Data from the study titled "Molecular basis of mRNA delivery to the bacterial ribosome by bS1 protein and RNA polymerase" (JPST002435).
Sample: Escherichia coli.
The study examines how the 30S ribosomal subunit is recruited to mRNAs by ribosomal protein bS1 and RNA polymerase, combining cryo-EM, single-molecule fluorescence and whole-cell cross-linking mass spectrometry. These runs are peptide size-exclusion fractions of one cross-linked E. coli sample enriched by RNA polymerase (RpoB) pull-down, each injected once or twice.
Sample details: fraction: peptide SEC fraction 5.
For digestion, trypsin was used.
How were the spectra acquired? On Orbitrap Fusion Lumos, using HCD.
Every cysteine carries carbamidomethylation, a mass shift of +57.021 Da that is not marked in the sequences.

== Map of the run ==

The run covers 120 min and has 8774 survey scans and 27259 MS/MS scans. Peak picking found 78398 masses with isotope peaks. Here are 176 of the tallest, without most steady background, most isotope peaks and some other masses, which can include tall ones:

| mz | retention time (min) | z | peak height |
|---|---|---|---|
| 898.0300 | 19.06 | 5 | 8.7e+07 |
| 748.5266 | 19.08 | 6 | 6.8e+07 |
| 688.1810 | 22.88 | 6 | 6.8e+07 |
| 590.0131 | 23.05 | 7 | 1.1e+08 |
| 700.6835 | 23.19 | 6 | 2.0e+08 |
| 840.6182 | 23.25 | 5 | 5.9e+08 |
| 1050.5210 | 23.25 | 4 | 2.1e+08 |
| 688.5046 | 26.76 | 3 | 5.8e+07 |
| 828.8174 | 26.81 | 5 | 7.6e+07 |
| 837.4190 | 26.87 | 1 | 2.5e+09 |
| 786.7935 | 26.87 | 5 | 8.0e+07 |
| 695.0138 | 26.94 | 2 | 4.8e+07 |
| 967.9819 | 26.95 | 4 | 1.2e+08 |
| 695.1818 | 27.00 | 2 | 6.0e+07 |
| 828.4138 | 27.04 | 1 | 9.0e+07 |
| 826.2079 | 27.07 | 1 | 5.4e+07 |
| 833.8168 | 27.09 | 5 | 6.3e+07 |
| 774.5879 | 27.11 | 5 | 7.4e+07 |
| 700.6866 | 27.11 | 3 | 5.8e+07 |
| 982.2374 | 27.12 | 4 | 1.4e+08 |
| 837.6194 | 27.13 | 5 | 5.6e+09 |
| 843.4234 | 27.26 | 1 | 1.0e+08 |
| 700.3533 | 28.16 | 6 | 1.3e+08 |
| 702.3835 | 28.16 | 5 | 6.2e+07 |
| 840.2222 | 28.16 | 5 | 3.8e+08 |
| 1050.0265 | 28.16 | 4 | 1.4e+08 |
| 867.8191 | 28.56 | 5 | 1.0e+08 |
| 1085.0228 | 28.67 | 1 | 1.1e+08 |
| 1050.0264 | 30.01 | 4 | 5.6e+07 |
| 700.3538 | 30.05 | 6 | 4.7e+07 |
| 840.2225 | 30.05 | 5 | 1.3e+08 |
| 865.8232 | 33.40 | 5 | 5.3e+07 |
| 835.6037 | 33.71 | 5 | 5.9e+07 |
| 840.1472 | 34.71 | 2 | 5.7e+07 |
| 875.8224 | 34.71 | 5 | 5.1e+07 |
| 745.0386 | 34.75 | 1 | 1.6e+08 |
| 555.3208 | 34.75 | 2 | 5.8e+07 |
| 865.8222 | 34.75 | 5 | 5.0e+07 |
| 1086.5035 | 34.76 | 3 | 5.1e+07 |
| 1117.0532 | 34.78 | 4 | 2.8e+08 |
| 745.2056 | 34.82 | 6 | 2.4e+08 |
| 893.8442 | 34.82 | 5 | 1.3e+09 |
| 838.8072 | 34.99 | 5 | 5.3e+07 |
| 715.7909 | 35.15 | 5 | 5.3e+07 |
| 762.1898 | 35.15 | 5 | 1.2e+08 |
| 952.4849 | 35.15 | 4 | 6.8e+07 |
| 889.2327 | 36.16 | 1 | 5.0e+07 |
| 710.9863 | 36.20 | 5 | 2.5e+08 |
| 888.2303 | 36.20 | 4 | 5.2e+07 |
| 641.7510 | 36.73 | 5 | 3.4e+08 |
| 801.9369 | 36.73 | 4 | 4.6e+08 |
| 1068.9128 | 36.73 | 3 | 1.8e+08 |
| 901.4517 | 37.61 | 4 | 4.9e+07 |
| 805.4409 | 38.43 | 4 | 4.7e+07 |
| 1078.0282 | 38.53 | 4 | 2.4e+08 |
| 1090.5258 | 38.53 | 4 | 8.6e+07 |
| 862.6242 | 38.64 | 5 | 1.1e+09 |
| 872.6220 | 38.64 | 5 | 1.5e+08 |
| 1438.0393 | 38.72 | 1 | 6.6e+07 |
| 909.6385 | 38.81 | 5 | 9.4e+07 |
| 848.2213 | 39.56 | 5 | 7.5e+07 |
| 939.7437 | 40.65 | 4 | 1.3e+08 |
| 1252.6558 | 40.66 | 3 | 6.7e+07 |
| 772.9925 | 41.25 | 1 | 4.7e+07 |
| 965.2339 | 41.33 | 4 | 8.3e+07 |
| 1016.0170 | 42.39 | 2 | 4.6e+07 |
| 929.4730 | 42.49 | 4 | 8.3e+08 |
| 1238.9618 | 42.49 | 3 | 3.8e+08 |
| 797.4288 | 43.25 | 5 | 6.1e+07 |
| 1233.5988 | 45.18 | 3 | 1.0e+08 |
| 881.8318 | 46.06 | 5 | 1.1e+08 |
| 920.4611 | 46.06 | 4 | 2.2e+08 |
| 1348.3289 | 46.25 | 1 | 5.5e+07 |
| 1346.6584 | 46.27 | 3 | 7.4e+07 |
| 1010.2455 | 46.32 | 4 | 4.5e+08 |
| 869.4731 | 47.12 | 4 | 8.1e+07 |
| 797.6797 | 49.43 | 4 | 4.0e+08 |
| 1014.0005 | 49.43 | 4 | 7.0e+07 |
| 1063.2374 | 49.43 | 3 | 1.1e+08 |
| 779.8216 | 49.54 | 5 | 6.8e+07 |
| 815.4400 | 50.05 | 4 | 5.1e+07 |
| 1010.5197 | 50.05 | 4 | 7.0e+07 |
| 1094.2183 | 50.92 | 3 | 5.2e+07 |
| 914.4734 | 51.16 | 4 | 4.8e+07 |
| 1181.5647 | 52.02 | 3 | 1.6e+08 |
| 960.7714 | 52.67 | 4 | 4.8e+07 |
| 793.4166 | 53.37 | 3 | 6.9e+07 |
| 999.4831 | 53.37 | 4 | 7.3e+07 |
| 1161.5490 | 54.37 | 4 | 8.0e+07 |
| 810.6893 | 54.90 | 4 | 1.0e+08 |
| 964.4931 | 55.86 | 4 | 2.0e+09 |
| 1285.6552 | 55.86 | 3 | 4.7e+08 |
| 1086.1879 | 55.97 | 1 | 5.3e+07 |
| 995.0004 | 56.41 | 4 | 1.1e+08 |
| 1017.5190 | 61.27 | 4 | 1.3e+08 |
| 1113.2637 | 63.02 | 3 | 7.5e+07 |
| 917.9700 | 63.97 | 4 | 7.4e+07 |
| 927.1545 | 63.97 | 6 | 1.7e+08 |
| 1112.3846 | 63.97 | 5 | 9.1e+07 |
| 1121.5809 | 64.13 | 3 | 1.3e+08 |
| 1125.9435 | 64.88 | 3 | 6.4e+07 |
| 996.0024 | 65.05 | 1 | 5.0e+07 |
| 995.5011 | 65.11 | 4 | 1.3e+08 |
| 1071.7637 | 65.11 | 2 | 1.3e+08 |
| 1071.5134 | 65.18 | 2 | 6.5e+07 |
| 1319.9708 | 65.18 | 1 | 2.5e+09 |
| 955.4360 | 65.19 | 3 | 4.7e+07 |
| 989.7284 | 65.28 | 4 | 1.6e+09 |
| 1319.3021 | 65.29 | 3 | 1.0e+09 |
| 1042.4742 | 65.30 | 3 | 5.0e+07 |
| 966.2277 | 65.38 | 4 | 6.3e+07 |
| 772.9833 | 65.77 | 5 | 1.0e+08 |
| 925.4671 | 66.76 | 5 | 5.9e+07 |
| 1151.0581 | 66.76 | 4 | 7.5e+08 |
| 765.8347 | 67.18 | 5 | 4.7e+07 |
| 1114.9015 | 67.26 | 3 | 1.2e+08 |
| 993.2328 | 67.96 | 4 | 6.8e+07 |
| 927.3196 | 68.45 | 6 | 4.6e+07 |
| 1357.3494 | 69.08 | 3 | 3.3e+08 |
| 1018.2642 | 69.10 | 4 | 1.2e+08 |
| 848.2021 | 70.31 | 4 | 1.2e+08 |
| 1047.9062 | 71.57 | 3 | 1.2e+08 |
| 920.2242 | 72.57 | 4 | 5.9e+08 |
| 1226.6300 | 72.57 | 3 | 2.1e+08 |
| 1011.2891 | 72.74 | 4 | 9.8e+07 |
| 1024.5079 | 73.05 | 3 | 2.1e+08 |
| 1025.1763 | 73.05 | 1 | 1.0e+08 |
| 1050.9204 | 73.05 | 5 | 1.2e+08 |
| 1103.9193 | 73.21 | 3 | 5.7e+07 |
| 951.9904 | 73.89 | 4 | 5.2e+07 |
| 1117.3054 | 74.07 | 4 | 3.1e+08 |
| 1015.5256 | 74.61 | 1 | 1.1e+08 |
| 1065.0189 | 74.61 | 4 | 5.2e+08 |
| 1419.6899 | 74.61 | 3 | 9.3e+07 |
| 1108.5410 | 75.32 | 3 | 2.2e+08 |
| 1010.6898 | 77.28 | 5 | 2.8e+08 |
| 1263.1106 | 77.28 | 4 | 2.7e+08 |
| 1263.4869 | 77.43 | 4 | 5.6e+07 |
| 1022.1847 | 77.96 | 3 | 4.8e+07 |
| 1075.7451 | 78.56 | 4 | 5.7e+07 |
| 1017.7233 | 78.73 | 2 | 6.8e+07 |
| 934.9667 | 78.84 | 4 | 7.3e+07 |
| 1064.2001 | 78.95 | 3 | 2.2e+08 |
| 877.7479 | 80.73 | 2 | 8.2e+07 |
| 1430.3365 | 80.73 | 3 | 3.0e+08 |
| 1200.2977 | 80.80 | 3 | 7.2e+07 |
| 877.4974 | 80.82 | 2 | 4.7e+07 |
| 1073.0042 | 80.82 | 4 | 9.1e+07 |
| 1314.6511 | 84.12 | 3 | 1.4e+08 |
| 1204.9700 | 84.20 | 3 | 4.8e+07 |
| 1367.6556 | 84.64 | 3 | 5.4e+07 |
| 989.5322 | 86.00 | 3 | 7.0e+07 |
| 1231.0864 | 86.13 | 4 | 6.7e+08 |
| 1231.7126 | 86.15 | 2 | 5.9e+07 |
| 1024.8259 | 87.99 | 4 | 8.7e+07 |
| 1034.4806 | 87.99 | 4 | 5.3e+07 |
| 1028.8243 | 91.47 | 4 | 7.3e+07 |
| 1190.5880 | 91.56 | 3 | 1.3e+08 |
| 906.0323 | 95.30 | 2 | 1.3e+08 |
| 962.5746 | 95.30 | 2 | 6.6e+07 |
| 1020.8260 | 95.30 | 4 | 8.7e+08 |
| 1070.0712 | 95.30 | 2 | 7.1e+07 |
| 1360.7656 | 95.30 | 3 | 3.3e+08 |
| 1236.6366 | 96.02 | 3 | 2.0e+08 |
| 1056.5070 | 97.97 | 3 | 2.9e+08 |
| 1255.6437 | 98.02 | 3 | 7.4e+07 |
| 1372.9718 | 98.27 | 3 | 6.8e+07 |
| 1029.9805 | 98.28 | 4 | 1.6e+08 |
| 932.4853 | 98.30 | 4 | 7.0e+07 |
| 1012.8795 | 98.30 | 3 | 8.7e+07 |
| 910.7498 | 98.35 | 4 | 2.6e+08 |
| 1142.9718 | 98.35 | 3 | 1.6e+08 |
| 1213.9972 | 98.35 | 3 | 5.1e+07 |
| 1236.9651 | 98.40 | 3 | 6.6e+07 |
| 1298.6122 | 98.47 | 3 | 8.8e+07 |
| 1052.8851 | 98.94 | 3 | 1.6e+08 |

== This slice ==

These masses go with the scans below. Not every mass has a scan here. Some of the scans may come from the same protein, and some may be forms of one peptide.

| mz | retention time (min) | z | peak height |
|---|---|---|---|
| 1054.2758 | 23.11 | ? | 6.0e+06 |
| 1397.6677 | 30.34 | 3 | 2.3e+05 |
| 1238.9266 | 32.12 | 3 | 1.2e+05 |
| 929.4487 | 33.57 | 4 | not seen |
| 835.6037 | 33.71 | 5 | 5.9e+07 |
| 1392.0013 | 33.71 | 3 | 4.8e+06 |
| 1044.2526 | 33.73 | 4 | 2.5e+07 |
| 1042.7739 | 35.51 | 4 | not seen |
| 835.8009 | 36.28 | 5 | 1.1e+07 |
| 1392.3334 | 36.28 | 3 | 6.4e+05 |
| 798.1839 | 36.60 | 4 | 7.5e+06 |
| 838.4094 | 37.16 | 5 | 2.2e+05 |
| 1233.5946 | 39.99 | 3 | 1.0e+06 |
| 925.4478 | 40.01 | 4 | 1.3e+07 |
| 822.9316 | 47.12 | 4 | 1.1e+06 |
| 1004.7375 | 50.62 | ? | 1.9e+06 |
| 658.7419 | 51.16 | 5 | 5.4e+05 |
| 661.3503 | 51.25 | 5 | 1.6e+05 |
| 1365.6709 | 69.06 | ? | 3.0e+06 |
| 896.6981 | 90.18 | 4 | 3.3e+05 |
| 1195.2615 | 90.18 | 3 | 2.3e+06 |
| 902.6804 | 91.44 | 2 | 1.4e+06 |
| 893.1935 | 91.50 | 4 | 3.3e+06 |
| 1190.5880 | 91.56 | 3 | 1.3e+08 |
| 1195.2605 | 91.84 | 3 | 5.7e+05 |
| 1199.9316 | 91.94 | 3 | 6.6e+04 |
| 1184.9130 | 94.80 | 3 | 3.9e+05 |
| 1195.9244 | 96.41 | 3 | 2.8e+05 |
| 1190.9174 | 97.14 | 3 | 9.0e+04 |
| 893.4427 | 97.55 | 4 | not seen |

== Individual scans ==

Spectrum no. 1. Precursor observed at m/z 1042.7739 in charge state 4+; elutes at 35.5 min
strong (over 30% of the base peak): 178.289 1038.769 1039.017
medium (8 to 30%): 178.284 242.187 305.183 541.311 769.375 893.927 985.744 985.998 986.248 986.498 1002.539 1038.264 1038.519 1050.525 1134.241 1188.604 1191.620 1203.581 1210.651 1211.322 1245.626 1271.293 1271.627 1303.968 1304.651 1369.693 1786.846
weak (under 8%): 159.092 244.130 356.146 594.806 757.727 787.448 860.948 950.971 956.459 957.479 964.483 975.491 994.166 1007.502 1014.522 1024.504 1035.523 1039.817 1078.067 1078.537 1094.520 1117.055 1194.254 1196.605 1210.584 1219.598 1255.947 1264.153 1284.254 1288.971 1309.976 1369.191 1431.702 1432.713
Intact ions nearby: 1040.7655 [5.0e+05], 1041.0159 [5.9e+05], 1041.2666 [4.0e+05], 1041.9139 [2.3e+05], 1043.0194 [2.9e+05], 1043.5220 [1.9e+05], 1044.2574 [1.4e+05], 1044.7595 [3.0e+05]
What each peak is: 1038.769 prec-NH3(4+)+i | 1039.017 prec-NH3(4+)+2i | 1271.627 y34(3+)+i | 986.498 y35(4+)+3i | 986.248 y35(4+)+2i | 1191.620 b21(2+) | 893.927 y16(2+) | 1245.626 y12 | 1369.693 b24(2+)+i | 985.998 y35(4+)+i | 769.375 b7 | 1038.519 prec-NH3(4+) | 1786.846 y16 | 985.744 y35(4+) | 541.311 y5 | 305.183 y3 | 1038.264 prec-H2O(4+) | 1271.293 y34(3+) | 1188.604 y11 | 1002.539 y9 | 1369.191 b24(2+) | 356.146 internal-PEE | 159.092 W immonium | 594.806 y11(2+) | 1078.537 b19(2+) | 1432.713 y13+i | 994.166 b26(3+) | 1117.055 y20(2+) | 1035.523 y19(2+) | 787.448 y7 | 860.948 b15(2+) | 1219.598 b11-NH3 | 1431.702 y13
Sequence: IDKPEADPDRVKNELSQYGILPEEWGGESQFVHVSAK
Match probability: 90%
Runners-up: none in contention
From: Translation initiation factor IF-2 (infB, P0A706)

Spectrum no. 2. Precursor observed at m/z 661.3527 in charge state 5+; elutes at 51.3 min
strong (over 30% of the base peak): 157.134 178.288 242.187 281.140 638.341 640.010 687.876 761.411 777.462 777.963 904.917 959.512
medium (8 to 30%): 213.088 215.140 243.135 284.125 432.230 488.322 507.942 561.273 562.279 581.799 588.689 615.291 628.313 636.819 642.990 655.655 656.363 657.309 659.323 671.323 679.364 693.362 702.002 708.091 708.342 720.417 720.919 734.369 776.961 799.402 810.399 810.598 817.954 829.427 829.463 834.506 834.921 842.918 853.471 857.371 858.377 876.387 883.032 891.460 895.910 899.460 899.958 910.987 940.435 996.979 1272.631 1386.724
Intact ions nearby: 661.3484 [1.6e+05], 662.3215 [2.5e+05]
What each peak is: none
Sequence: no confident match

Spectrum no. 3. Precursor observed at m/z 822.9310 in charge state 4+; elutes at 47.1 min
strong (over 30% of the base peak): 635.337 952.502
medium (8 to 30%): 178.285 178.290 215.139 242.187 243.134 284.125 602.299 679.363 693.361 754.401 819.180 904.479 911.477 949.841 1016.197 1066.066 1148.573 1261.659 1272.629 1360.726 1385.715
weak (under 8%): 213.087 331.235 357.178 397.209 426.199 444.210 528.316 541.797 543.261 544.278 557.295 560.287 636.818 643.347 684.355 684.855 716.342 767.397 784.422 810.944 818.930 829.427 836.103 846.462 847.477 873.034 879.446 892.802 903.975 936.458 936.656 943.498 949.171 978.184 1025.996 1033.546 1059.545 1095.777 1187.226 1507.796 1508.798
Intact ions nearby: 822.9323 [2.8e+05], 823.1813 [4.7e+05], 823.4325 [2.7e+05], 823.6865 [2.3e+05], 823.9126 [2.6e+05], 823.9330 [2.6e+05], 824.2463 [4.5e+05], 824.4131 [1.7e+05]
What each peak is: 952.502 y17(2+) | 635.337 y17(3+) | 242.187 y2-H2O | 693.361 b14(2+) | 1016.197 y29(3+) | 1385.715 b14 | 911.477 y26(3+) | 754.401 y13(2+) | 243.134 b2 | 1272.629 b13 | 215.139 a2 | 1148.573 y10 | 1066.066 y20(2+) | 284.125 internal-PDA | 1261.659 y11 | 904.479 y16(2+)+i | 1360.726 y12 | 978.184 y28(3+) | 846.462 y15(2+) | 636.818 b13(2+) | 949.171 y27(3+) | 903.975 y16(2+) | 1033.546 y9 | 213.087 internal-PD | 397.209 internal-LPDA | 943.498 y17-H2O(2+) | 557.295 b5 | 1508.798 y13+i | 643.347 internal-PDALFV | 331.235 y3 | 444.210 b4 | 357.178 b3 | 784.422 b8 | 810.944 y14(2+) | 847.477 y7 | 684.855 b14-H2O(2+)+i | 544.278 internal-PDALF | 684.355 b14-H2O(2+) | 767.397 b8-NH3 | 1507.796 y13 | 426.199 b4-H2O
Sequence: LENSLGGIKDMGGLPDALFVIDADHEHIAIK
Match probability: 99%
Runners-up: none in contention
From: Small ribosomal subunit protein uS2 (rpsB, P0A7V2)

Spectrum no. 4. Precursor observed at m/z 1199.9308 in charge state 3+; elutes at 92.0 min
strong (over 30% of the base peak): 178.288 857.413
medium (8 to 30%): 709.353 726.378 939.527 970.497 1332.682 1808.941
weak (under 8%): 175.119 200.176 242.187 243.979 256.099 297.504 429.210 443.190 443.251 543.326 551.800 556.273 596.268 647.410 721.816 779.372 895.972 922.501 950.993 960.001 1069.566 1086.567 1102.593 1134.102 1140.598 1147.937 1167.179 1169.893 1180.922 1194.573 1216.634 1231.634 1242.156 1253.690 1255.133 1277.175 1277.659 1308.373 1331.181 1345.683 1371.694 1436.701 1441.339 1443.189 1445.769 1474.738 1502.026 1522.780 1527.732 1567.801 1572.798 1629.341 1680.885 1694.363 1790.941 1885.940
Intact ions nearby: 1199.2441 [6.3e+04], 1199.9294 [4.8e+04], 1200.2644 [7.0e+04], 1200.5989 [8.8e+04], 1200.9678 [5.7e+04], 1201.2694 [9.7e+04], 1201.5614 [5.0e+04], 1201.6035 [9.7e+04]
What each peak is: none
Sequence: unassigned

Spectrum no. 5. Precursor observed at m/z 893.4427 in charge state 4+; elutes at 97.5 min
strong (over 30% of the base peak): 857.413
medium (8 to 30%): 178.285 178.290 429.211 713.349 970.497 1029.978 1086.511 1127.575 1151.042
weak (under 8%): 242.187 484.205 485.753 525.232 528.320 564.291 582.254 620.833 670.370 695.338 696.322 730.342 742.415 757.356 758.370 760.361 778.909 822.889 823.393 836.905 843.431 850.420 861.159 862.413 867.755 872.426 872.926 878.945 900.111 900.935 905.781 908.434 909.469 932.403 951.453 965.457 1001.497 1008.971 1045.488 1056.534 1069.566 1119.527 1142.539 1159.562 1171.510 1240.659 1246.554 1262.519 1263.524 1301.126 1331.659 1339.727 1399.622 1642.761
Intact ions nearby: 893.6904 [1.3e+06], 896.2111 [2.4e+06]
What each peak is: 857.413 y8 | 429.211 y8(2+) | 970.497 y9 | 713.349 b7 | 1127.575 b11 | 696.322 b7-NH3 | 1240.659 b12 | 485.753 y9(2+) | 850.420 y16(2+) | 695.338 b7-H2O | 484.205 internal-PDGVD | 909.469 b9 | 760.361 y7 | 1069.566 y10 | 582.254 b6-H2O | 1056.534 b10 | 1331.659 y12 | 1339.727 b13 | 528.320 internal-PVFAI | 525.232 b5-H2O | 951.453 y18(2+)
Sequence: EAN[Deamidated]NLGIPVFAIVDTNSDPDGVDFVIPGNDDAIR
Match probability: 45%
Runners-up: EANN[Deamidated]LGIPVFAIVDTNSDPDGVDFVIPGNDDAIR 40%; other 15%
From: Small ribosomal subunit protein uS2 (rpsB, P0A7V2)

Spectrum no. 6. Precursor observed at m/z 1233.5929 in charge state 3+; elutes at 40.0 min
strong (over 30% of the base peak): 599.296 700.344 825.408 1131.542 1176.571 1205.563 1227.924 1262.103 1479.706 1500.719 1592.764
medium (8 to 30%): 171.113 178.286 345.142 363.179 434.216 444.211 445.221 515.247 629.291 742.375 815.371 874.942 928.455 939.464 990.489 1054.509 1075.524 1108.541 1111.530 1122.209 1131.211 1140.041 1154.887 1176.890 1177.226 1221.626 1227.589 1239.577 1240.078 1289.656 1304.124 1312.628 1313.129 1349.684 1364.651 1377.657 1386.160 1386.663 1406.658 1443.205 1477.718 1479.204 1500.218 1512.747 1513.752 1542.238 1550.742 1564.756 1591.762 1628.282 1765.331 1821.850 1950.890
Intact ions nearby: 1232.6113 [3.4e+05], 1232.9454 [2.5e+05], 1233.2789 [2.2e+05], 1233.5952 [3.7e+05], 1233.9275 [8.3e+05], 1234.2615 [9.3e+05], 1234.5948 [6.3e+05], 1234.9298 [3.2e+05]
What each peak is: 599.296 y6 | 1227.924 prec-NH3(3+) | 700.344 y7 | 1500.719 b29(2+)+i | 1176.571 y11 | 1205.563 b24(2+) | 1262.103 b25(2+) | 1479.706 y27(2+)+i | 825.408 b17(2+) | 1592.764 y30(2+) | 939.464 b19(2+) | 928.455 y9 | 1177.226 y34(3+)+i | 815.371 y8 | 874.942 b18(2+) | 1289.656 y12 | 1221.626 b13 | 1500.218 b29(2+) | 1075.524 y10 | 1313.129 b26(2+)+i | 1227.589 prec-H2O(3+) | 1386.663 b27(2+)+i | 1240.078 y23(2+)+i | 1111.530 b22(2+) | 1140.041 b23(2+) | 1628.282 y31(2+) | 1304.124 b26-NH3(2+) | 1550.742 b30(2+) | 1054.509 b21(2+) | 1108.541 b12 | 1364.651 y25(2+) | 1477.718 y14 | 1542.238 b30-NH3(2+) | 434.216 internal-PGHAA | 1479.204 y27(2+) | 1591.762 y15 | 363.179 internal-PGHA | 345.142 internal-TEN | 1513.752 b16+i | 1512.747 b16 | 515.247 b6 | 1312.628 b26(2+) | 1349.684 b15 | 1239.577 y23(2+) | 444.211 b5 | 629.291 b8 | 1377.657 b27-NH3(2+) | 445.221 y4 | 1821.850 y17 | 1176.890 y34(3+) | 1950.890 y18 | 171.113 b2 | 742.375 b9 | 1386.160 b27(2+)
Sequence: VASGEAGGITQHIGAYHVETENGMITFLDTPGHAAF
Match probability: 99%
Runners-up: none in contention
From: Translation initiation factor IF-2 (infB, P0A706)

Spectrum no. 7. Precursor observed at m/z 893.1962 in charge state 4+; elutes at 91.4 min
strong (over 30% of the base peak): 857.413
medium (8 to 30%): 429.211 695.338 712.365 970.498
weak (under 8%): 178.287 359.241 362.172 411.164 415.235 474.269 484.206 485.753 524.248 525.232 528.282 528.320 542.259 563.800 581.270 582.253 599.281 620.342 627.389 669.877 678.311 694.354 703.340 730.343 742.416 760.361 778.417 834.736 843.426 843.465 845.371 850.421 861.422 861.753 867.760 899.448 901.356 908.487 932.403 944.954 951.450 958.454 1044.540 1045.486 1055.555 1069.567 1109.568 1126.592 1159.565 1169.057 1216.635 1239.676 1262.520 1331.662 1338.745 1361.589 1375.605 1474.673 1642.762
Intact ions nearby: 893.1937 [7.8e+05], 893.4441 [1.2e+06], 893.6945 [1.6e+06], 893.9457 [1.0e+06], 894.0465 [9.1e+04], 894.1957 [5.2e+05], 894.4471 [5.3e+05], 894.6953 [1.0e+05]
What each peak is: 857.413 y8 | 429.211 y8(2+) | 970.498 y9 | 695.338 b7-NH3 | 712.365 b7 | 1126.592 b11 | 542.259 b5 | 760.361 y7 | 1069.567 y10 | 485.753 y9(2+) | 484.206 internal-PDGVD | 908.487 b9 | 524.248 b5-H2O | 1239.676 b12 | 850.421 y16(2+) | 1331.662 y12 | 528.320 internal-PVFAI | 694.354 b7-H2O | 627.389 internal-PVFAIV | 582.253 b6-NH3 | 415.235 internal-PVFA | 1055.555 b10 | 581.270 b6-H2O | 599.281 b6 | 474.269 y4 | 525.232 b5-NH3 | 1216.635 y11 | 951.450 y18(2+) | 1338.745 b13 | 359.241 y3 | 703.340 y6 | 362.172 internal-VDF | 411.164 b4-H2O | 1109.568 b11-NH3
Sequence: EANNLGIPVFAIVDTNSDPDGVDFVIPGNDDAIR
Match probability: 99%
Runners-up: none in contention
From: Small ribosomal subunit protein uS2 (rpsB, P0A7V2)

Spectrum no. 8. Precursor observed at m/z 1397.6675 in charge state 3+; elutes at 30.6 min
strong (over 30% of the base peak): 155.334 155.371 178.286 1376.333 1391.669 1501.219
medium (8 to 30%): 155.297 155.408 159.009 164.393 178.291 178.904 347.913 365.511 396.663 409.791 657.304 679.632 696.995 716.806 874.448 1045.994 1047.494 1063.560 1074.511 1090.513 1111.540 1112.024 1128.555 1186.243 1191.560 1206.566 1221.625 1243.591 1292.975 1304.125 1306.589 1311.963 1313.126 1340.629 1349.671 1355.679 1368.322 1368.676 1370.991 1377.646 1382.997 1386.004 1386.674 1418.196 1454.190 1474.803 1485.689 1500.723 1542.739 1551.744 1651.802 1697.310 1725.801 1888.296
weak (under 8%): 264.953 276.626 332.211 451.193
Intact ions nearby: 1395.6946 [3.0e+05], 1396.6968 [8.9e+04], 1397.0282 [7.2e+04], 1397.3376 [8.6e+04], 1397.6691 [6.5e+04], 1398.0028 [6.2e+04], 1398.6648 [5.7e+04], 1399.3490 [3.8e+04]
What each peak is: 1391.669 prec-H2O(3+) | 1376.333 prec-CH4SO(3+) | 1501.219 b29(2+)+i | 1191.560 y11 | 1377.646 b27-H2O(2+) | 1090.513 y10 | 1221.625 b13 | 1500.723 b29(2+) | 1485.689 y27(2+) | 657.304 y5 | 1112.024 b22(2+) | 1304.125 b26-H2O(2+) | 1045.994 b21-NH3(2+) | 1313.126 b26(2+) | 1306.589 y12 | 1355.679 y13-CH4SO
Sequence: VASGEAGGITQHIGAYHVETEN[Deamidated]GMITFLDTPGHAAFTSM[Oxidation]R
Match probability: 50%
Runners-up: other 50%
From: Translation initiation factor IF-2 (infB, P0A706), if the peptide is right

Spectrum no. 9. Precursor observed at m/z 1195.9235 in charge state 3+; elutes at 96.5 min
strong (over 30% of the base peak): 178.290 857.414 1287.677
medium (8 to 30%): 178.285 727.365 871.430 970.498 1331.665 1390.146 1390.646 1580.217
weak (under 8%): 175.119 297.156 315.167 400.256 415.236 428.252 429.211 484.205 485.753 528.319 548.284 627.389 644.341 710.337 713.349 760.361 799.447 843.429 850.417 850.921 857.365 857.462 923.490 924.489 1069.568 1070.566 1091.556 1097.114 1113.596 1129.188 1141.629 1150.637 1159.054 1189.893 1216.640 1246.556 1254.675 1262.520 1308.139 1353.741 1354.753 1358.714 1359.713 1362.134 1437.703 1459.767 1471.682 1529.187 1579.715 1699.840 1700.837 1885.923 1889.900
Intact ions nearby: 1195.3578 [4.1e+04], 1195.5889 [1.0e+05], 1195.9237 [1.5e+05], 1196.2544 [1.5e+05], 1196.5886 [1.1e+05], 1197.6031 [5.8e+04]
What each peak is: 857.414 y8 | 970.498 y9 | 1331.665 y12 | 1700.837 y16+i | 484.205 internal-PDGVD | 485.753 y9(2+) | 429.211 y8(2+) | 1070.566 y10+i | 850.921 y16(2+)+i | 1069.568 y10 | 175.119 y1 | 850.417 y16(2+) | 924.489 b9 | 1354.753 b13 | 1699.840 y16 | 1437.703 y27(2+) | 1216.640 y11 | 760.361 y7
Sequence: EANNLGIP[Oxidation]VFAIVDTNSDPDGVDFVIPGNDDAIR
Match probability: 30%
Runners-up: other 70%
From: Small ribosomal subunit protein uS2 (rpsB, P0A7V2), if the peptide is right

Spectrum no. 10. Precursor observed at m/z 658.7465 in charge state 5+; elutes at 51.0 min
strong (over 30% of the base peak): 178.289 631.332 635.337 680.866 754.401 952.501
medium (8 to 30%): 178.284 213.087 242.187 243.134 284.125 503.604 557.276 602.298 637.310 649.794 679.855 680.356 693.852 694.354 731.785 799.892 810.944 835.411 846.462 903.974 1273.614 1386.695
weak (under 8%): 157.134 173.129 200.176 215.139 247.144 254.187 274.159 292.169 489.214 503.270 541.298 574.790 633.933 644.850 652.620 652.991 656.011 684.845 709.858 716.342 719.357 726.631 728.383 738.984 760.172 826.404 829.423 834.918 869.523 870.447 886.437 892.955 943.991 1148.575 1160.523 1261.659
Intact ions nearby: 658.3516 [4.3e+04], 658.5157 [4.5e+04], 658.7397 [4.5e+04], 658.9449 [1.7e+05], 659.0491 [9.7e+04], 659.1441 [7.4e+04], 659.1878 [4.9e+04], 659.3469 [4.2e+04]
Compared with scan 3, this peptide measures about 1.00 Da heavier. Shared peaks include scan 3's y10, y11, y13(2+), y14(2+), y15(2+), y16(2+), y17(2+) and y17(3+). Moved by the same mass, divided by the ion's charge: scan 3's b13 to 1273.614, b13(2+) to 637.310, b14 to 1386.695, b14(2+) to 693.852.
What each peak is: 754.401 y13(2+) | 635.337 y17(3+) | 680.866 y12(2+) | 952.501 y17(2+) | 631.332 y11(2+) | 242.187 y2-H2O | 835.411 b17(2+) | 213.087 internal-PD | 1273.614 b13 | 810.944 y14(2+) | 799.892 b16(2+) | 284.125 internal-PDA | 694.354 b14(2+)+i | 903.974 y16(2+) | 846.462 y15(2+) | 637.310 b13(2+) | 693.852 b14(2+) | 503.604 y13(3+)+i | 243.134 b2 | 1386.695 b14 | 215.139 a2 | 574.790 y10(2+) | 503.270 y13(3+) | 684.845 b14-H2O(2+) | 943.991 y17-NH3(2+) | 247.144 internal-FV | 826.404 b17-H2O(2+) | 1261.659 y11 | 1148.575 y10
Sequence: LEN[Deamidated]SLGGIKDMGGLPDALFVIDADHEHIAIK
Match probability: 75%
Runners-up: other 25%
From: Small ribosomal subunit protein uS2 (rpsB, P0A7V2), if the peptide is right

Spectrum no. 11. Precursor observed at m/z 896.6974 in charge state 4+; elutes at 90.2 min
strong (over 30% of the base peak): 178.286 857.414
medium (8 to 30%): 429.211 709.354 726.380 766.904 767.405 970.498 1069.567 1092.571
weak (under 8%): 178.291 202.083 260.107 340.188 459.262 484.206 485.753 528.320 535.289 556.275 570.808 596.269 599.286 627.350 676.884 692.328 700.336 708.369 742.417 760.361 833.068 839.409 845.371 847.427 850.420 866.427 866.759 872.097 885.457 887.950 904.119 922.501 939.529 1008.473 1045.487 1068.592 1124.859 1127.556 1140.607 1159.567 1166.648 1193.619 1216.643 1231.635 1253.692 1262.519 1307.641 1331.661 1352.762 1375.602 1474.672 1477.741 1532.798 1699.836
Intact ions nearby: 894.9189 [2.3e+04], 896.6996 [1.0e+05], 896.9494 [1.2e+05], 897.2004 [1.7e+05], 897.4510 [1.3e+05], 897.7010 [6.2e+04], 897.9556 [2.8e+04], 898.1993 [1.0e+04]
What each peak is: 857.414 y8 | 429.211 y8(2+) | 970.498 y9 | 726.380 b7 | 709.354 b7-NH3 | 1069.567 b10 | 1140.607 b11 | 485.753 y9(2+) | 484.206 internal-PDGVD | 535.289 y10(2+) | 556.275 b5 | 1331.661 y12 | 1253.692 b12 | 760.361 y7 | 922.501 b9 | 202.083 internal-NS | 850.420 y16(2+) | 708.369 b7-H2O | 596.269 b6-NH3 | 528.320 internal-PVFAI | 1008.473 y19(2+) | 1216.643 y11 | 839.409 y8-H2O | 1477.741 y28-NH3(2+) | 1352.762 b13 | 1699.836 y16
Sequence: E[Methyl]ANNLGIPVFAIVDTNSDPDGVDFVIPGNDDAIR
Match probability: 35%
Runners-up: other 65%
From: Small ribosomal subunit protein uS2 (rpsB, P0A7V2), if the peptide is right

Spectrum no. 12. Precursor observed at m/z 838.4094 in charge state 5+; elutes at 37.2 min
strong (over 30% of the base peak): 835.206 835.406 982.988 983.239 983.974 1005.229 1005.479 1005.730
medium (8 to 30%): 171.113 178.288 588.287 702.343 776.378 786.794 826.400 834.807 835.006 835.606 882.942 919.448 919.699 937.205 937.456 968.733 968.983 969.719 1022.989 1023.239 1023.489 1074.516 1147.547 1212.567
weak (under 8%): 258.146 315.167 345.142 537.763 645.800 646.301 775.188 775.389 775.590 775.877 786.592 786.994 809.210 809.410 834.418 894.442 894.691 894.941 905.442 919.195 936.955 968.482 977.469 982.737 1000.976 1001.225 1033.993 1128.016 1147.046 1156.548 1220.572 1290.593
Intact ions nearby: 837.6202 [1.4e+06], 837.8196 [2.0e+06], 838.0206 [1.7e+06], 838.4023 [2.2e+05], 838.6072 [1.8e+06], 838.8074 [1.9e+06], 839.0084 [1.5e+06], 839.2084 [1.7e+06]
What each peak is: 835.406 prec-NH3(5+)+2i | 835.206 prec-NH3(5+)+i | 835.606 prec-NH3(5+)+3i | 171.113 b2 | 835.006 prec-NH3(5+) | 826.400 y15(2+) | 1074.516 y10 | 702.343 y13(2+) | 834.807 prec-H2O(5+) | 882.942 y16(2+) | 1212.567 b24(2+) | 1147.547 b23(2+)+i | 588.287 y11(2+) | 776.378 y14(2+)+i | 537.763 y10(2+) | 258.146 b3 | 775.877 y14(2+) | 315.167 b4 | 977.469 y9 | 646.301 y12(2+)+i | 645.800 y12(2+) | 1220.572 y22(2+) | 1147.046 b23(2+) | 1033.993 y19(2+) | 1290.593 y12
Sequence: VASGEAGGITQHIGAYHVETE[Methyl]NGMITFLDTPGHAAFTSMR
Match probability: 15%
Runners-up: VASGEAGGITQHIGAYHVE[Methyl]TENGMITFLDTPGHAAFTSMR 15%; other 70%
From: Translation initiation factor IF-2 (infB, P0A706), if the peptide is right

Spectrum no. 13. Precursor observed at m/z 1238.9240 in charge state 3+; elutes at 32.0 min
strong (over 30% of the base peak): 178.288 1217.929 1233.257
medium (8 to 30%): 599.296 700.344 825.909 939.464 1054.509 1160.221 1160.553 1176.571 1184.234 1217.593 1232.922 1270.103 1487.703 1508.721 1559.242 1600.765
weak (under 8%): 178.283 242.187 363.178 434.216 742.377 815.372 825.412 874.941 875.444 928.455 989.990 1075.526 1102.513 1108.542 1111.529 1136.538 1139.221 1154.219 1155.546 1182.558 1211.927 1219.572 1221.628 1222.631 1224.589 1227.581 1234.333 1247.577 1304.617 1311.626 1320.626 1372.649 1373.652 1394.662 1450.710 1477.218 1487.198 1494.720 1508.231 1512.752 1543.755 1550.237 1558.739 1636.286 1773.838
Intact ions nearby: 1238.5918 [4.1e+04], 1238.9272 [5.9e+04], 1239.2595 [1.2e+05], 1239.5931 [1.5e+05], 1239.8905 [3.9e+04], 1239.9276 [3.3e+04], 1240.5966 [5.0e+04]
Against scan 6, the neutral mass is about 15.99 Da heavier. Recurring here: scan 6's b21(2+), b22(2+), y6, y7, y8, y9, y10 and y11. Moved by the same mass, divided by the ion's charge: that scan's b25(2+) to 1270.103, b26(2+) to 1320.626, b30(2+) to 1558.739, y23(2+) to 1247.577, y25(2+) to 1372.649.
What each peak is: 1233.257 prec-NH3(3+) | 1217.929 prec-CH4SO(3+)+i | 599.296 y6 | 700.344 y7 | 1559.242 b30(2+)+i | 1176.571 y11 | 1232.922 prec-H2O(3+) | 1487.703 y27(2+)+i | 825.909 b17(2+)+i | 1217.593 prec-CH4SO(3+) | 1600.765 y30(2+) | 1054.509 b21(2+) | 1270.103 b25(2+) | 939.464 b19(2+) | 1111.529 b22(2+) | 928.455 y9 | 1636.286 y31(2+) | 1512.752 b16 | 1108.542 b12 | 875.444 b18(2+)+i | 742.377 b9 | 825.412 b17(2+) | 1247.577 y23(2+) | 1450.710 b28(2+) | 1320.626 b26(2+) | 1222.631 b13+i | 815.372 y8 | 1487.198 y27(2+) | 1550.237 b30-NH3(2+) | 1221.628 b13 | 874.941 b18(2+) | 434.216 internal-PGHAA | 1558.739 b30(2+) | 1075.526 y10 | 1311.626 b26-H2O(2+) | 363.178 internal-PGHA | 1372.649 y25(2+) | 1543.755 y28(2+) | 989.990 b20(2+)
Sequence: VASGEAGGITQHIGAYHVETENGM[Oxidation]ITFLDTPGHAAF
Match probability: 99%
Runners-up: none in contention
From: Translation initiation factor IF-2 (infB, P0A706)

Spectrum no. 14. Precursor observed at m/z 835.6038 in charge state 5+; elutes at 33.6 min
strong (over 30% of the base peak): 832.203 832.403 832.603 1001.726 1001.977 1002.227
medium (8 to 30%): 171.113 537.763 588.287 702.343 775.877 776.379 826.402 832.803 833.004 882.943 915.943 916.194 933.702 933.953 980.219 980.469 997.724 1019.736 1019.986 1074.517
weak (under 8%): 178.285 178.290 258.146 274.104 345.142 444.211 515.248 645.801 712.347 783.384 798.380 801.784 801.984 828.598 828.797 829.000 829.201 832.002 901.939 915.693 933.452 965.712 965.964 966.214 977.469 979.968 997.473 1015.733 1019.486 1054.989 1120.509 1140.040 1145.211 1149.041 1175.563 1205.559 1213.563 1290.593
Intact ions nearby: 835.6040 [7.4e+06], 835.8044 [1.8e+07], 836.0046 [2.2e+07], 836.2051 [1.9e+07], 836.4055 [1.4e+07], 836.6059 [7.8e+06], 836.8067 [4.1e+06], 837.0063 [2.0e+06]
Against scan 6, the neutral mass is about 475.23 Da heavier. Recurring here: that scan's b2, b5, b6, b23(2+) and b24(2+). Moved by the same mass: that scan's y6 to 1074.517 (y10 here), y7 to 1175.563 (y11 here), y8 to 1290.593 (y12 here).
What each peak is: 832.403 prec-NH3(5+)+i | 832.603 prec-NH3(5+)+2i | 832.203 prec-NH3(5+) | 832.803 prec-NH3(5+)+3i | 171.113 b2 | 826.402 y15(2+) | 1074.517 y10 | 702.343 y13(2+) | 776.379 y14(2+)+i | 588.287 y11(2+) | 882.943 y16(2+) | 775.877 y14(2+) | 537.763 y10(2+) | 832.002 prec-H2O(5+) | 1205.559 b24(2+) | 1140.040 b23(2+) | 645.801 y12(2+) | 1290.593 y12 | 977.469 y9 | 783.384 y7 | 258.146 b3 | 1175.563 y11 | 1213.563 y22(2+) | 515.248 b6 | 444.211 b5 | 274.104 internal-SGE | 1149.041 y21(2+) | 712.347 y6 | 345.142 internal-TEN
Sequence: VASGEAGGITQHIGAYHVETENGMITFLDTPGHAAFTSMR
Match probability: 90%
Runners-up: none in contention
From: Translation initiation factor IF-2 (infB, P0A706)

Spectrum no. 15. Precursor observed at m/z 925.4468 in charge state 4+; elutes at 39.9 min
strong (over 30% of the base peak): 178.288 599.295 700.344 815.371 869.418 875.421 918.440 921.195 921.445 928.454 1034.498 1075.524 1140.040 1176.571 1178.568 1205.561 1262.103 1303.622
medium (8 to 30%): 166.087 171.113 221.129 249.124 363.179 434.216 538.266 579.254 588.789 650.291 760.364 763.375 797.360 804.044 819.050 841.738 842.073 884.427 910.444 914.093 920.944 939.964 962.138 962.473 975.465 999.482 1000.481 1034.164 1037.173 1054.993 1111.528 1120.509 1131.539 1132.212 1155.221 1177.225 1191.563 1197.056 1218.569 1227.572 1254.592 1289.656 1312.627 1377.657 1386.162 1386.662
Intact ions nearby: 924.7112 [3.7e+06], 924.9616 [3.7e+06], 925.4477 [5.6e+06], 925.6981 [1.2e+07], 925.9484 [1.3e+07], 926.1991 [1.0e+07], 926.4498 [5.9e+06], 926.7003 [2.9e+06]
The same neutral mass as scan 6, at another charge and at about the same time. Shared peaks include that scan's b27(2+), y6, y7, y8, y9, y10, y11 and y12.
What each peak is: 815.371 y8 | 1205.561 b24(2+) | 599.295 y6 | 928.454 y9 | 1140.040 b23(2+) | 921.445 prec-NH3(4+)+i | 921.195 prec-NH3(4+) | 1176.571 y11 | 1262.103 b25(2+) | 700.344 y7 | 875.421 b26(3+) | 1303.622 b26-H2O(2+) | 1034.498 b30(3+)+i | 1178.568 b35(3+) | 1075.524 y10 | 166.087 y1 | 1386.662 b27(2+)+i | 760.364 b23(3+) | 962.473 b28(3+)+i | 1312.627 b26(2+) | 910.444 y9-H2O | 842.073 b25(3+)+i | 1034.164 b30(3+) | 920.944 prec-H2O(4+) | 171.113 b2 | 221.129 internal-TF-CO | 797.360 y8-H2O | 1197.056 b24-NH3(2+) | 588.789 y11(2+) | 1000.481 b29(3+) | 962.138 b28(3+) | 804.044 b24(3+) | 1111.528 b22(2+) | 841.738 b25(3+) | 249.124 internal-TF | 434.216 internal-PGHAA | 1289.656 y12 | 538.266 y10(2+) | 363.179 internal-PGHA | 1386.162 b27(2+) | 1377.657 b27-NH3(2+)
Sequence: VASGEAGGITQHIGAYHVETENGMITFLDTPGHAAF
Match probability: 90%
Runners-up: none in contention
From: Translation initiation factor IF-2 (infB, P0A706)

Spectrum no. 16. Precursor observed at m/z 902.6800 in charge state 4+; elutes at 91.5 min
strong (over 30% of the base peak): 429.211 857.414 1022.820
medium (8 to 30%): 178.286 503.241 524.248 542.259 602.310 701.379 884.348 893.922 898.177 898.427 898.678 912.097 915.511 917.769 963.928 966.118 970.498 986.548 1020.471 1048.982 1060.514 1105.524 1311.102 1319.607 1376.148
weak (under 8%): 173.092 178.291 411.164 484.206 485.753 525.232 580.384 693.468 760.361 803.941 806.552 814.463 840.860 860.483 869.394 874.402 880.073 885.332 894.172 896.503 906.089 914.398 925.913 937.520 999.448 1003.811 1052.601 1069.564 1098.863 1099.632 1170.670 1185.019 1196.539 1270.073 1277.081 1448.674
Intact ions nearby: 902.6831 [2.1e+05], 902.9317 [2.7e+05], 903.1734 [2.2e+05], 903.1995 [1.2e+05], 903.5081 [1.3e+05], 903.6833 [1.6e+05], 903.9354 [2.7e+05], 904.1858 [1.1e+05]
What each peak is: 857.414 y8 | 429.211 y8(2+) | 898.427 prec-NH3(4+) | 898.678 prec-NH3(4+)+i | 524.248 b5-H2O | 970.498 y9 | 542.259 b5 | 898.177 prec-H2O(4+) | 411.164 b4-H2O | 1448.674 y27(2+) | 760.361 y7 | 525.232 b5-NH3 | 484.206 internal-PDGVD | 1185.019 y22(2+) | 1069.564 y10 | 485.753 y9(2+) | 173.092 a2 | 1277.081 y24(2+)
Sequence: EANNLGIPVFAIVDTNSDPDGVDFVIPGNDDAIR, carrying a calcium ion in place of two protons (+37.947 Da) at an undetermined site
Match probability: 40%
Runners-up: other 60%
From: Small ribosomal subunit protein uS2 (rpsB, P0A7V2), if the peptide is right

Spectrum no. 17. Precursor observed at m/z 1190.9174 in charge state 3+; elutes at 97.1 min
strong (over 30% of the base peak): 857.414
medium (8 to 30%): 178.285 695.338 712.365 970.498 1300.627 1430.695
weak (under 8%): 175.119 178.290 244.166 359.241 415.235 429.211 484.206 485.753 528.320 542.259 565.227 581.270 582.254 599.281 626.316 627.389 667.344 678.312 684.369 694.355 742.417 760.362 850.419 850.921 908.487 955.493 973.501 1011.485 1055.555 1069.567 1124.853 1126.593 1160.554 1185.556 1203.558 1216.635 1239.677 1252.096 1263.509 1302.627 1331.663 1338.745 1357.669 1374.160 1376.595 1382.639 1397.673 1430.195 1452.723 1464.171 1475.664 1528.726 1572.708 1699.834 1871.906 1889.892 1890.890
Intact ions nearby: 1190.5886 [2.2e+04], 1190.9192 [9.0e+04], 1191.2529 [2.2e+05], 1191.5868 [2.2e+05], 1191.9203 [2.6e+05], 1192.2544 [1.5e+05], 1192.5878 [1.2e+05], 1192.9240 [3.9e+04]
Against scan 7, this peptide measures about 0.97 Da heavier. Shared peaks include scan 7's y8, y8(2+), y9, y9(2+), y10, y11, y12 and y16(2+).
What each peak is: 857.414 y8 | 970.498 y9 | 695.338 b7-NH3 | 712.365 b7 | 1430.695 y27(2+)+i | 1331.663 y12 | 1069.567 y10 | 1430.195 y27(2+) | 908.487 b9 | 1239.677 b12 | 429.211 y8(2+) | 1338.745 b13 | 850.921 y16(2+)+i | 1126.593 b11 | 528.320 internal-PVFAI | 582.254 b6-NH3 | 627.389 internal-PVFAIV | 542.259 b5 | 1699.834 y16 | 760.362 y7 | 485.753 y9(2+) | 599.281 b6 | 415.235 internal-PVFA | 175.119 y1 | 1216.635 y11 | 694.355 b7-H2O | 484.206 internal-PDGVD | 359.241 y3 | 850.419 y16(2+) | 1871.906 b18 | 1055.555 b10 | 684.369 a7 | 581.270 b6-H2O
Sequence: EANNLGIPVFAIVDTN[Deamidated]SDPDGVDFVIPGNDDAIR
Match probability: 90%
Runners-up: none in contention
From: Small ribosomal subunit protein uS2 (rpsB, P0A7V2)

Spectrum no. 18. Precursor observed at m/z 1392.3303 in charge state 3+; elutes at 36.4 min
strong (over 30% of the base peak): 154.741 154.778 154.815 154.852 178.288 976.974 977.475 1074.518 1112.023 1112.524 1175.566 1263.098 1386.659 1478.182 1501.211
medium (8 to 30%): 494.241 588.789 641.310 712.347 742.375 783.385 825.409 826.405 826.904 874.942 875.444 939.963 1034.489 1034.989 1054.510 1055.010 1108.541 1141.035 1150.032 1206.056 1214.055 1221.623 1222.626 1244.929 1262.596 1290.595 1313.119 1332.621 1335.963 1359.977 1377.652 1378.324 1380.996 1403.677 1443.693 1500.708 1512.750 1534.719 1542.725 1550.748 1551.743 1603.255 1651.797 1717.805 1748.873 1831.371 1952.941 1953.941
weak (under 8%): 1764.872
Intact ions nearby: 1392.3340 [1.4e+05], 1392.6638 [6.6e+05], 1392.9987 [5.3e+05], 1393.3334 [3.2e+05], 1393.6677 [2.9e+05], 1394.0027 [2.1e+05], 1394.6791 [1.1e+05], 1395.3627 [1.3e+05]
Compared with scan 14, the neutral mass is about 0.99 Da heavier. Shared peaks include that scan's y6, y7, y10, y11, y12 and y15(2+). Shifted by that mass, divided by the ion's charge: scan 14's b24(2+) to 1206.056, y22(2+) to 1214.055.
What each peak is: 1074.518 y10 | 977.475 y18(2+)+i | 1175.566 y11 | 1386.659 b27(2+) | 1112.524 b22(2+)+i | 976.974 y18(2+) | 1263.098 b25(2+)+i | 1112.023 b22(2+) | 1290.595 y12 | 1551.743 y14+i | 1403.677 y13 | 1953.941 y18+i | 1550.748 y14 | 1651.797 y15 | 1222.626 b13+i | 1034.989 y19(2+)+i | 1221.623 b13 | 1108.541 b12 | 1952.941 y18 | 783.385 y7 | 712.347 y6 | 742.375 b9 | 1512.750 b16 | 826.904 y15(2+)+i | 1262.596 b25(2+) | 1206.056 b24(2+) | 826.405 y15(2+) | 1500.708 b29(2+) | 875.444 b18(2+)+i | 494.241 y4 | 1542.725 b30-NH3(2+) | 1313.119 b26(2+) | 641.310 y5 | 1034.489 y19(2+) | 1377.652 b27-H2O(2+) | 825.409 b17(2+) | 874.942 b18(2+) | 1054.510 b21(2+) | 1748.873 b18 | 1214.055 y22(2+) | 1764.872 y16
Sequence: VASGEAGGITQHIGAYHVETEN[Deamidated]GMITFLDTPGHAAFTSMR
Match probability: 99%
Runners-up: none in contention
From: Translation initiation factor IF-2 (infB, P0A706)

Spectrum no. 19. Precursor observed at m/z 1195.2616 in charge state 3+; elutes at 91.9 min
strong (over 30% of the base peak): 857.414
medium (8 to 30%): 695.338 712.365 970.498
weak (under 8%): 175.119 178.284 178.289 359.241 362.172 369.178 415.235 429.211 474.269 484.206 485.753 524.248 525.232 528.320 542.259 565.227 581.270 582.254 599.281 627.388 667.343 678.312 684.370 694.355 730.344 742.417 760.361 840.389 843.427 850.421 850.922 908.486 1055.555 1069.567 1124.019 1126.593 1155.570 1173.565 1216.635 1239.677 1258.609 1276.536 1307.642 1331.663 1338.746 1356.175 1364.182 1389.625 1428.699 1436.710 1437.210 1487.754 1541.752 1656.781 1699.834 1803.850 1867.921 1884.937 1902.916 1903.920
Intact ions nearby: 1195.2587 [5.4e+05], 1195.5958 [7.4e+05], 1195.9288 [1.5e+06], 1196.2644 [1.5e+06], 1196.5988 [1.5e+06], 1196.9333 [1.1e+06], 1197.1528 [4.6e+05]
What each peak is: none
Sequence: unassigned

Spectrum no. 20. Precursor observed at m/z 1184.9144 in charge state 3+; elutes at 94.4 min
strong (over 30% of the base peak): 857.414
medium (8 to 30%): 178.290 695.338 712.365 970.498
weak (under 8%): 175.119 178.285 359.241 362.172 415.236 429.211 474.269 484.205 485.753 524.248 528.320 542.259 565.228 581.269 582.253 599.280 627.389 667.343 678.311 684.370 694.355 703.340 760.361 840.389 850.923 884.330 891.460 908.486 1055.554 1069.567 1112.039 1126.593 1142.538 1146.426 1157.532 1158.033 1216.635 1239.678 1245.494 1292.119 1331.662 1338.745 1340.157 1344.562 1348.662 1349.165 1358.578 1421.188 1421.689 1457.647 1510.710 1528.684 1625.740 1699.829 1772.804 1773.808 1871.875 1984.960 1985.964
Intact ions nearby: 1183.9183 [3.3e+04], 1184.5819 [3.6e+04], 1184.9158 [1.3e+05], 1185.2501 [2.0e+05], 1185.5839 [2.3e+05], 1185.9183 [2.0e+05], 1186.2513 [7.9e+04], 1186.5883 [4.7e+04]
Relative to scan 7, the neutral mass is about 17.03 Da lighter. Shared peaks include that scan's y7, y8, y8(2+), y9, y9(2+), y10, y11 and y12.
What each peak is: 857.414 y8 | 970.498 y9 | 695.338 b7-NH3 | 712.365 b7 | 1331.662 y12 | 1421.689 y27(2+)+i | 429.211 y8(2+) | 1069.567 y10 | 1239.678 b12 | 485.753 y9(2+) | 908.486 b9 | 1338.745 b13 | 542.259 b5 | 582.253 b6-NH3 | 760.361 y7 | 528.320 internal-PVFAI | 1216.635 y11 | 1158.033 y22(2+)+i | 1126.593 b11 | 1421.188 y27(2+) | 359.241 y3 | 415.236 internal-PVFA | 599.280 b6 | 627.389 internal-PVFAIV | 474.269 y4 | 524.248 b5-H2O | 175.119 y1 | 694.355 b7-H2O | 684.370 a7 | 891.460 b9-NH3 | 362.172 internal-VDF | 1055.554 b10 | 840.389 y8-NH3 | 484.205 internal-PDGVD | 1699.829 y16 | 1157.532 y22(2+) | 581.269 b6-H2O | 703.340 y6
Sequence: EANNLGIPVFAIVDTN[Ammonia-loss]SDPDGVDFVIPGNDDAIR
Match probability: 70%
Runners-up: other 30%
From: Small ribosomal subunit protein uS2 (rpsB, P0A7V2), if the peptide is right

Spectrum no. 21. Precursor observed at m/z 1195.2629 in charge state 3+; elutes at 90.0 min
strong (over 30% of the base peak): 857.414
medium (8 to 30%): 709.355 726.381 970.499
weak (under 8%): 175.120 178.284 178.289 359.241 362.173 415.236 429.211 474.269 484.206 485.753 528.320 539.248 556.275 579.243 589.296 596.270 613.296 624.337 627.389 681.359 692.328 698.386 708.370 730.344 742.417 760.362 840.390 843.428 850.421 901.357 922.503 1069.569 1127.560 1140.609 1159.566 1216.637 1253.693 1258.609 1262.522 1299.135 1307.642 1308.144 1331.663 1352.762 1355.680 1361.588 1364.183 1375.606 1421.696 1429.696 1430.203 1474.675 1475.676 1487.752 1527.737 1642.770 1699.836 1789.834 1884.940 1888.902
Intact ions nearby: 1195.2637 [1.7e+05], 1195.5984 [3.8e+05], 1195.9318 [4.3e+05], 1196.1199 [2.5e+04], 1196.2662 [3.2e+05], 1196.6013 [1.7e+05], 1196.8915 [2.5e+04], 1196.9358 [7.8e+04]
Against scan 7, the neutral mass is about 14.01 Da heavier. The peaks in common include scan 7's y7, y8, y8(2+), y9, y9(2+), y11, y12 and y16(2+). Moved by the same mass: scan 7's b5 to 556.275, b6 to 613.296, b7 to 726.381, b9 to 922.503, b10 to 1069.569.
What each peak is: 857.414 y8 | 970.499 y9 | 709.355 b7-NH3 | 726.381 b7 | 1331.663 y12 | 1069.569 b10 | 1253.693 b12 | 922.503 b9 | 1430.203 y27(2+)+i | 1140.609 b11 | 850.421 y16(2+) | 1699.836 y16 | 1352.762 b13 | 556.275 b5 | 175.120 y1 | 429.211 y8(2+) | 1216.637 y11 | 484.206 internal-PDGVD | 1884.940 b18 | 760.362 y7 | 485.753 y9(2+) | 528.320 internal-PVFAI | 474.269 y4 | 698.386 a7 | 613.296 b6 | 1429.696 y27(2+) | 359.241 y3 | 596.270 b6-NH3 | 415.236 internal-PVFA | 627.389 internal-PVFAIV | 708.370 b7-H2O | 362.173 internal-VDF | 539.248 b5-NH3 | 1487.752 y14 | 589.296 y5 | 840.390 y8-NH3
Sequence: E[Methyl]ANNLGIPVFAIVDTNSDPDGVDFVIPGNDDAIR
Match probability: 80%
Runners-up: other 20%
From: Small ribosomal subunit protein uS2 (rpsB, P0A7V2), if the peptide is right

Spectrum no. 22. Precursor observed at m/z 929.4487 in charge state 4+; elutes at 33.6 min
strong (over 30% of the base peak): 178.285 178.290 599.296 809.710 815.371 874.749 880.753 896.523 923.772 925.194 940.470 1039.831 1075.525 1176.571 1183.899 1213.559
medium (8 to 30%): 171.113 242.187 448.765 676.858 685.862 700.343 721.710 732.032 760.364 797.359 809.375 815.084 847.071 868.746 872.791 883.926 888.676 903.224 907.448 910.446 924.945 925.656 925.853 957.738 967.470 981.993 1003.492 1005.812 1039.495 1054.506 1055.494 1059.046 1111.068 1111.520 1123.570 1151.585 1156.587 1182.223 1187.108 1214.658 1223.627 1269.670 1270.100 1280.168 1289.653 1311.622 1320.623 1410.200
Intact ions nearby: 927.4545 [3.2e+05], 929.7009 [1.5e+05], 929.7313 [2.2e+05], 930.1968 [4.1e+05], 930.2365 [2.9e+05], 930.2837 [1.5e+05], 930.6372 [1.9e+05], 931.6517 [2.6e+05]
The same neutral mass as scan 13, at another charge, but 2 min later. Recurring here: scan 13's b22(2+), b25(2+), b26(2+), y6, y7, y8, y10 and y11.
What each peak is: 925.194 prec-NH3(4+) | 599.296 y6 | 880.753 b26(3+) | 815.371 y8 | 1213.559 b24(2+) | 1075.525 y10 | 809.710 b24(3+)+i | 1039.831 b30(3+)+i | 1183.899 b35(3+) | 1176.571 y11 | 924.945 prec-H2O(4+) | 1270.100 b25(2+) | 967.470 b28(3+) | 700.343 y7 | 1182.223 y34(3+) | 1311.622 b26-H2O(2+) | 171.113 b2 | 1039.495 b30(3+) | 1005.812 b29(3+) | 809.375 b24(3+) | 1320.623 b26(2+) | 1054.506 b21(2+) | 847.071 b25(3+) | 797.359 y8-H2O | 910.446 y9-H2O | 1289.653 y12 | 1111.520 b22(2+) | 760.364 b23(3+)
Sequence: VASGEAGGITQHIGAYHVETENGM[Oxidation]ITFLDTPGHAAF
Match probability: 90%
Runners-up: none in contention
From: Translation initiation factor IF-2 (infB, P0A706)

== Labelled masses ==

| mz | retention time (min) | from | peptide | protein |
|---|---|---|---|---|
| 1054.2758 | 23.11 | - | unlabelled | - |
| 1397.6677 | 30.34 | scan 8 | VASGEAGGITQHIGAYHVETEN[Deamidated]GMITFLDTPGHAAFTSM[Oxidation]R (only a guess) | infB, if the peptide is right |
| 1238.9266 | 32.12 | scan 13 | VASGEAGGITQHIGAYHVETENGM[Oxidation]ITFLDTPGHAAF | infB |
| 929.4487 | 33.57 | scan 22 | VASGEAGGITQHIGAYHVETENGM[Oxidation]ITFLDTPGHAAF | infB |
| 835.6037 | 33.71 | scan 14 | VASGEAGGITQHIGAYHVETENGMITFLDTPGHAAFTSMR | infB |
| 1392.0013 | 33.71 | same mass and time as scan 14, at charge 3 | VASGEAGGITQHIGAYHVETENGMITFLDTPGHAAFTSMR | infB |
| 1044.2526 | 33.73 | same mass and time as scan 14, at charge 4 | VASGEAGGITQHIGAYHVETENGMITFLDTPGHAAFTSMR | infB |
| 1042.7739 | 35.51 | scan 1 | IDKPEADPDRVKNELSQYGILPEEWGGESQFVHVSAK | infB |
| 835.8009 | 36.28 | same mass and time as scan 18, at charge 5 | VASGEAGGITQHIGAYHVETEN[Deamidated]GMITFLDTPGHAAFTSMR | infB |
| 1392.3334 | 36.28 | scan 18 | VASGEAGGITQHIGAYHVETEN[Deamidated]GMITFLDTPGHAAFTSMR | infB |
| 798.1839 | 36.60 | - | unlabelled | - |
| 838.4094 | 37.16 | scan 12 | VASGEAGGITQHIGAYHVETE[Methyl]NGMITFLDTPGHAAFTSMR (only a guess) | infB, if the peptide is right |
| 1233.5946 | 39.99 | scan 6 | VASGEAGGITQHIGAYHVETENGMITFLDTPGHAAF | infB |
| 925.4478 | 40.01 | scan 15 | VASGEAGGITQHIGAYHVETENGMITFLDTPGHAAF | infB |
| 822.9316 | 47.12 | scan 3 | LENSLGGIKDMGGLPDALFVIDADHEHIAIK | rpsB |
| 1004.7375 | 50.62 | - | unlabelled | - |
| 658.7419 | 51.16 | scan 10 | LEN[Deamidated]SLGGIKDMGGLPDALFVIDADHEHIAIK (uncertain) | rpsB, if the peptide is right |
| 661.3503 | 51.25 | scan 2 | unlabelled | - |
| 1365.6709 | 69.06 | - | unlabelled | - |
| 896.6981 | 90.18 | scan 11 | E[Methyl]ANNLGIPVFAIVDTNSDPDGVDFVIPGNDDAIR (only a guess) | rpsB, if the peptide is right |
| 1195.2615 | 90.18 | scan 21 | E[Methyl]ANNLGIPVFAIVDTNSDPDGVDFVIPGNDDAIR (uncertain) | rpsB, if the peptide is right |
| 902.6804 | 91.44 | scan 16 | EANNLGIPVFAIVDTNSDPDGVDFVIPGNDDAIR and a calcium ion in place of two protons (+37.947 Da), position not fixed by the fragments (only a guess) | rpsB, if the peptide is right |
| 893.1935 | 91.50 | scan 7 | EANNLGIPVFAIVDTNSDPDGVDFVIPGNDDAIR | rpsB |
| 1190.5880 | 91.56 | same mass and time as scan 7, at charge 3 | EANNLGIPVFAIVDTNSDPDGVDFVIPGNDDAIR | rpsB |
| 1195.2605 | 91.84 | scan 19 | unlabelled | - |
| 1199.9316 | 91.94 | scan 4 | unlabelled | - |
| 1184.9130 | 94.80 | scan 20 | EANNLGIPVFAIVDTN[Ammonia-loss]SDPDGVDFVIPGNDDAIR (uncertain) | rpsB, if the peptide is right |
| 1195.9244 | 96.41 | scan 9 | EANNLGIP[Oxidation]VFAIVDTNSDPDGVDFVIPGNDDAIR (only a guess) | rpsB, if the peptide is right |
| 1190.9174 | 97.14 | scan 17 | EANNLGIPVFAIVDTN[Deamidated]SDPDGVDFVIPGNDDAIR | rpsB |
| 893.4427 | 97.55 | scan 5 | EAN[Deamidated]NLGIPVFAIVDTNSDPDGVDFVIPGNDDAIR (site uncertain) | rpsB |

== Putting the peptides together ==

- Scans 1, 6, 13, 14, 15, 18 and 22: 3 peptides of Translation initiation factor IF-2 (infB, P0A706). These scans cover residues 416-455 and 500-536 of its 890 residues. Scans 8 and 12 may belong here too.
- Scans 3, 5, 7 and 17: 2 peptides of Small ribosomal subunit protein uS2 (rpsB, P0A7V2). These scans cover residues 144-208 of its 241 residues. Scans 9, 10, 11, 16, 20 and 21 may belong here too.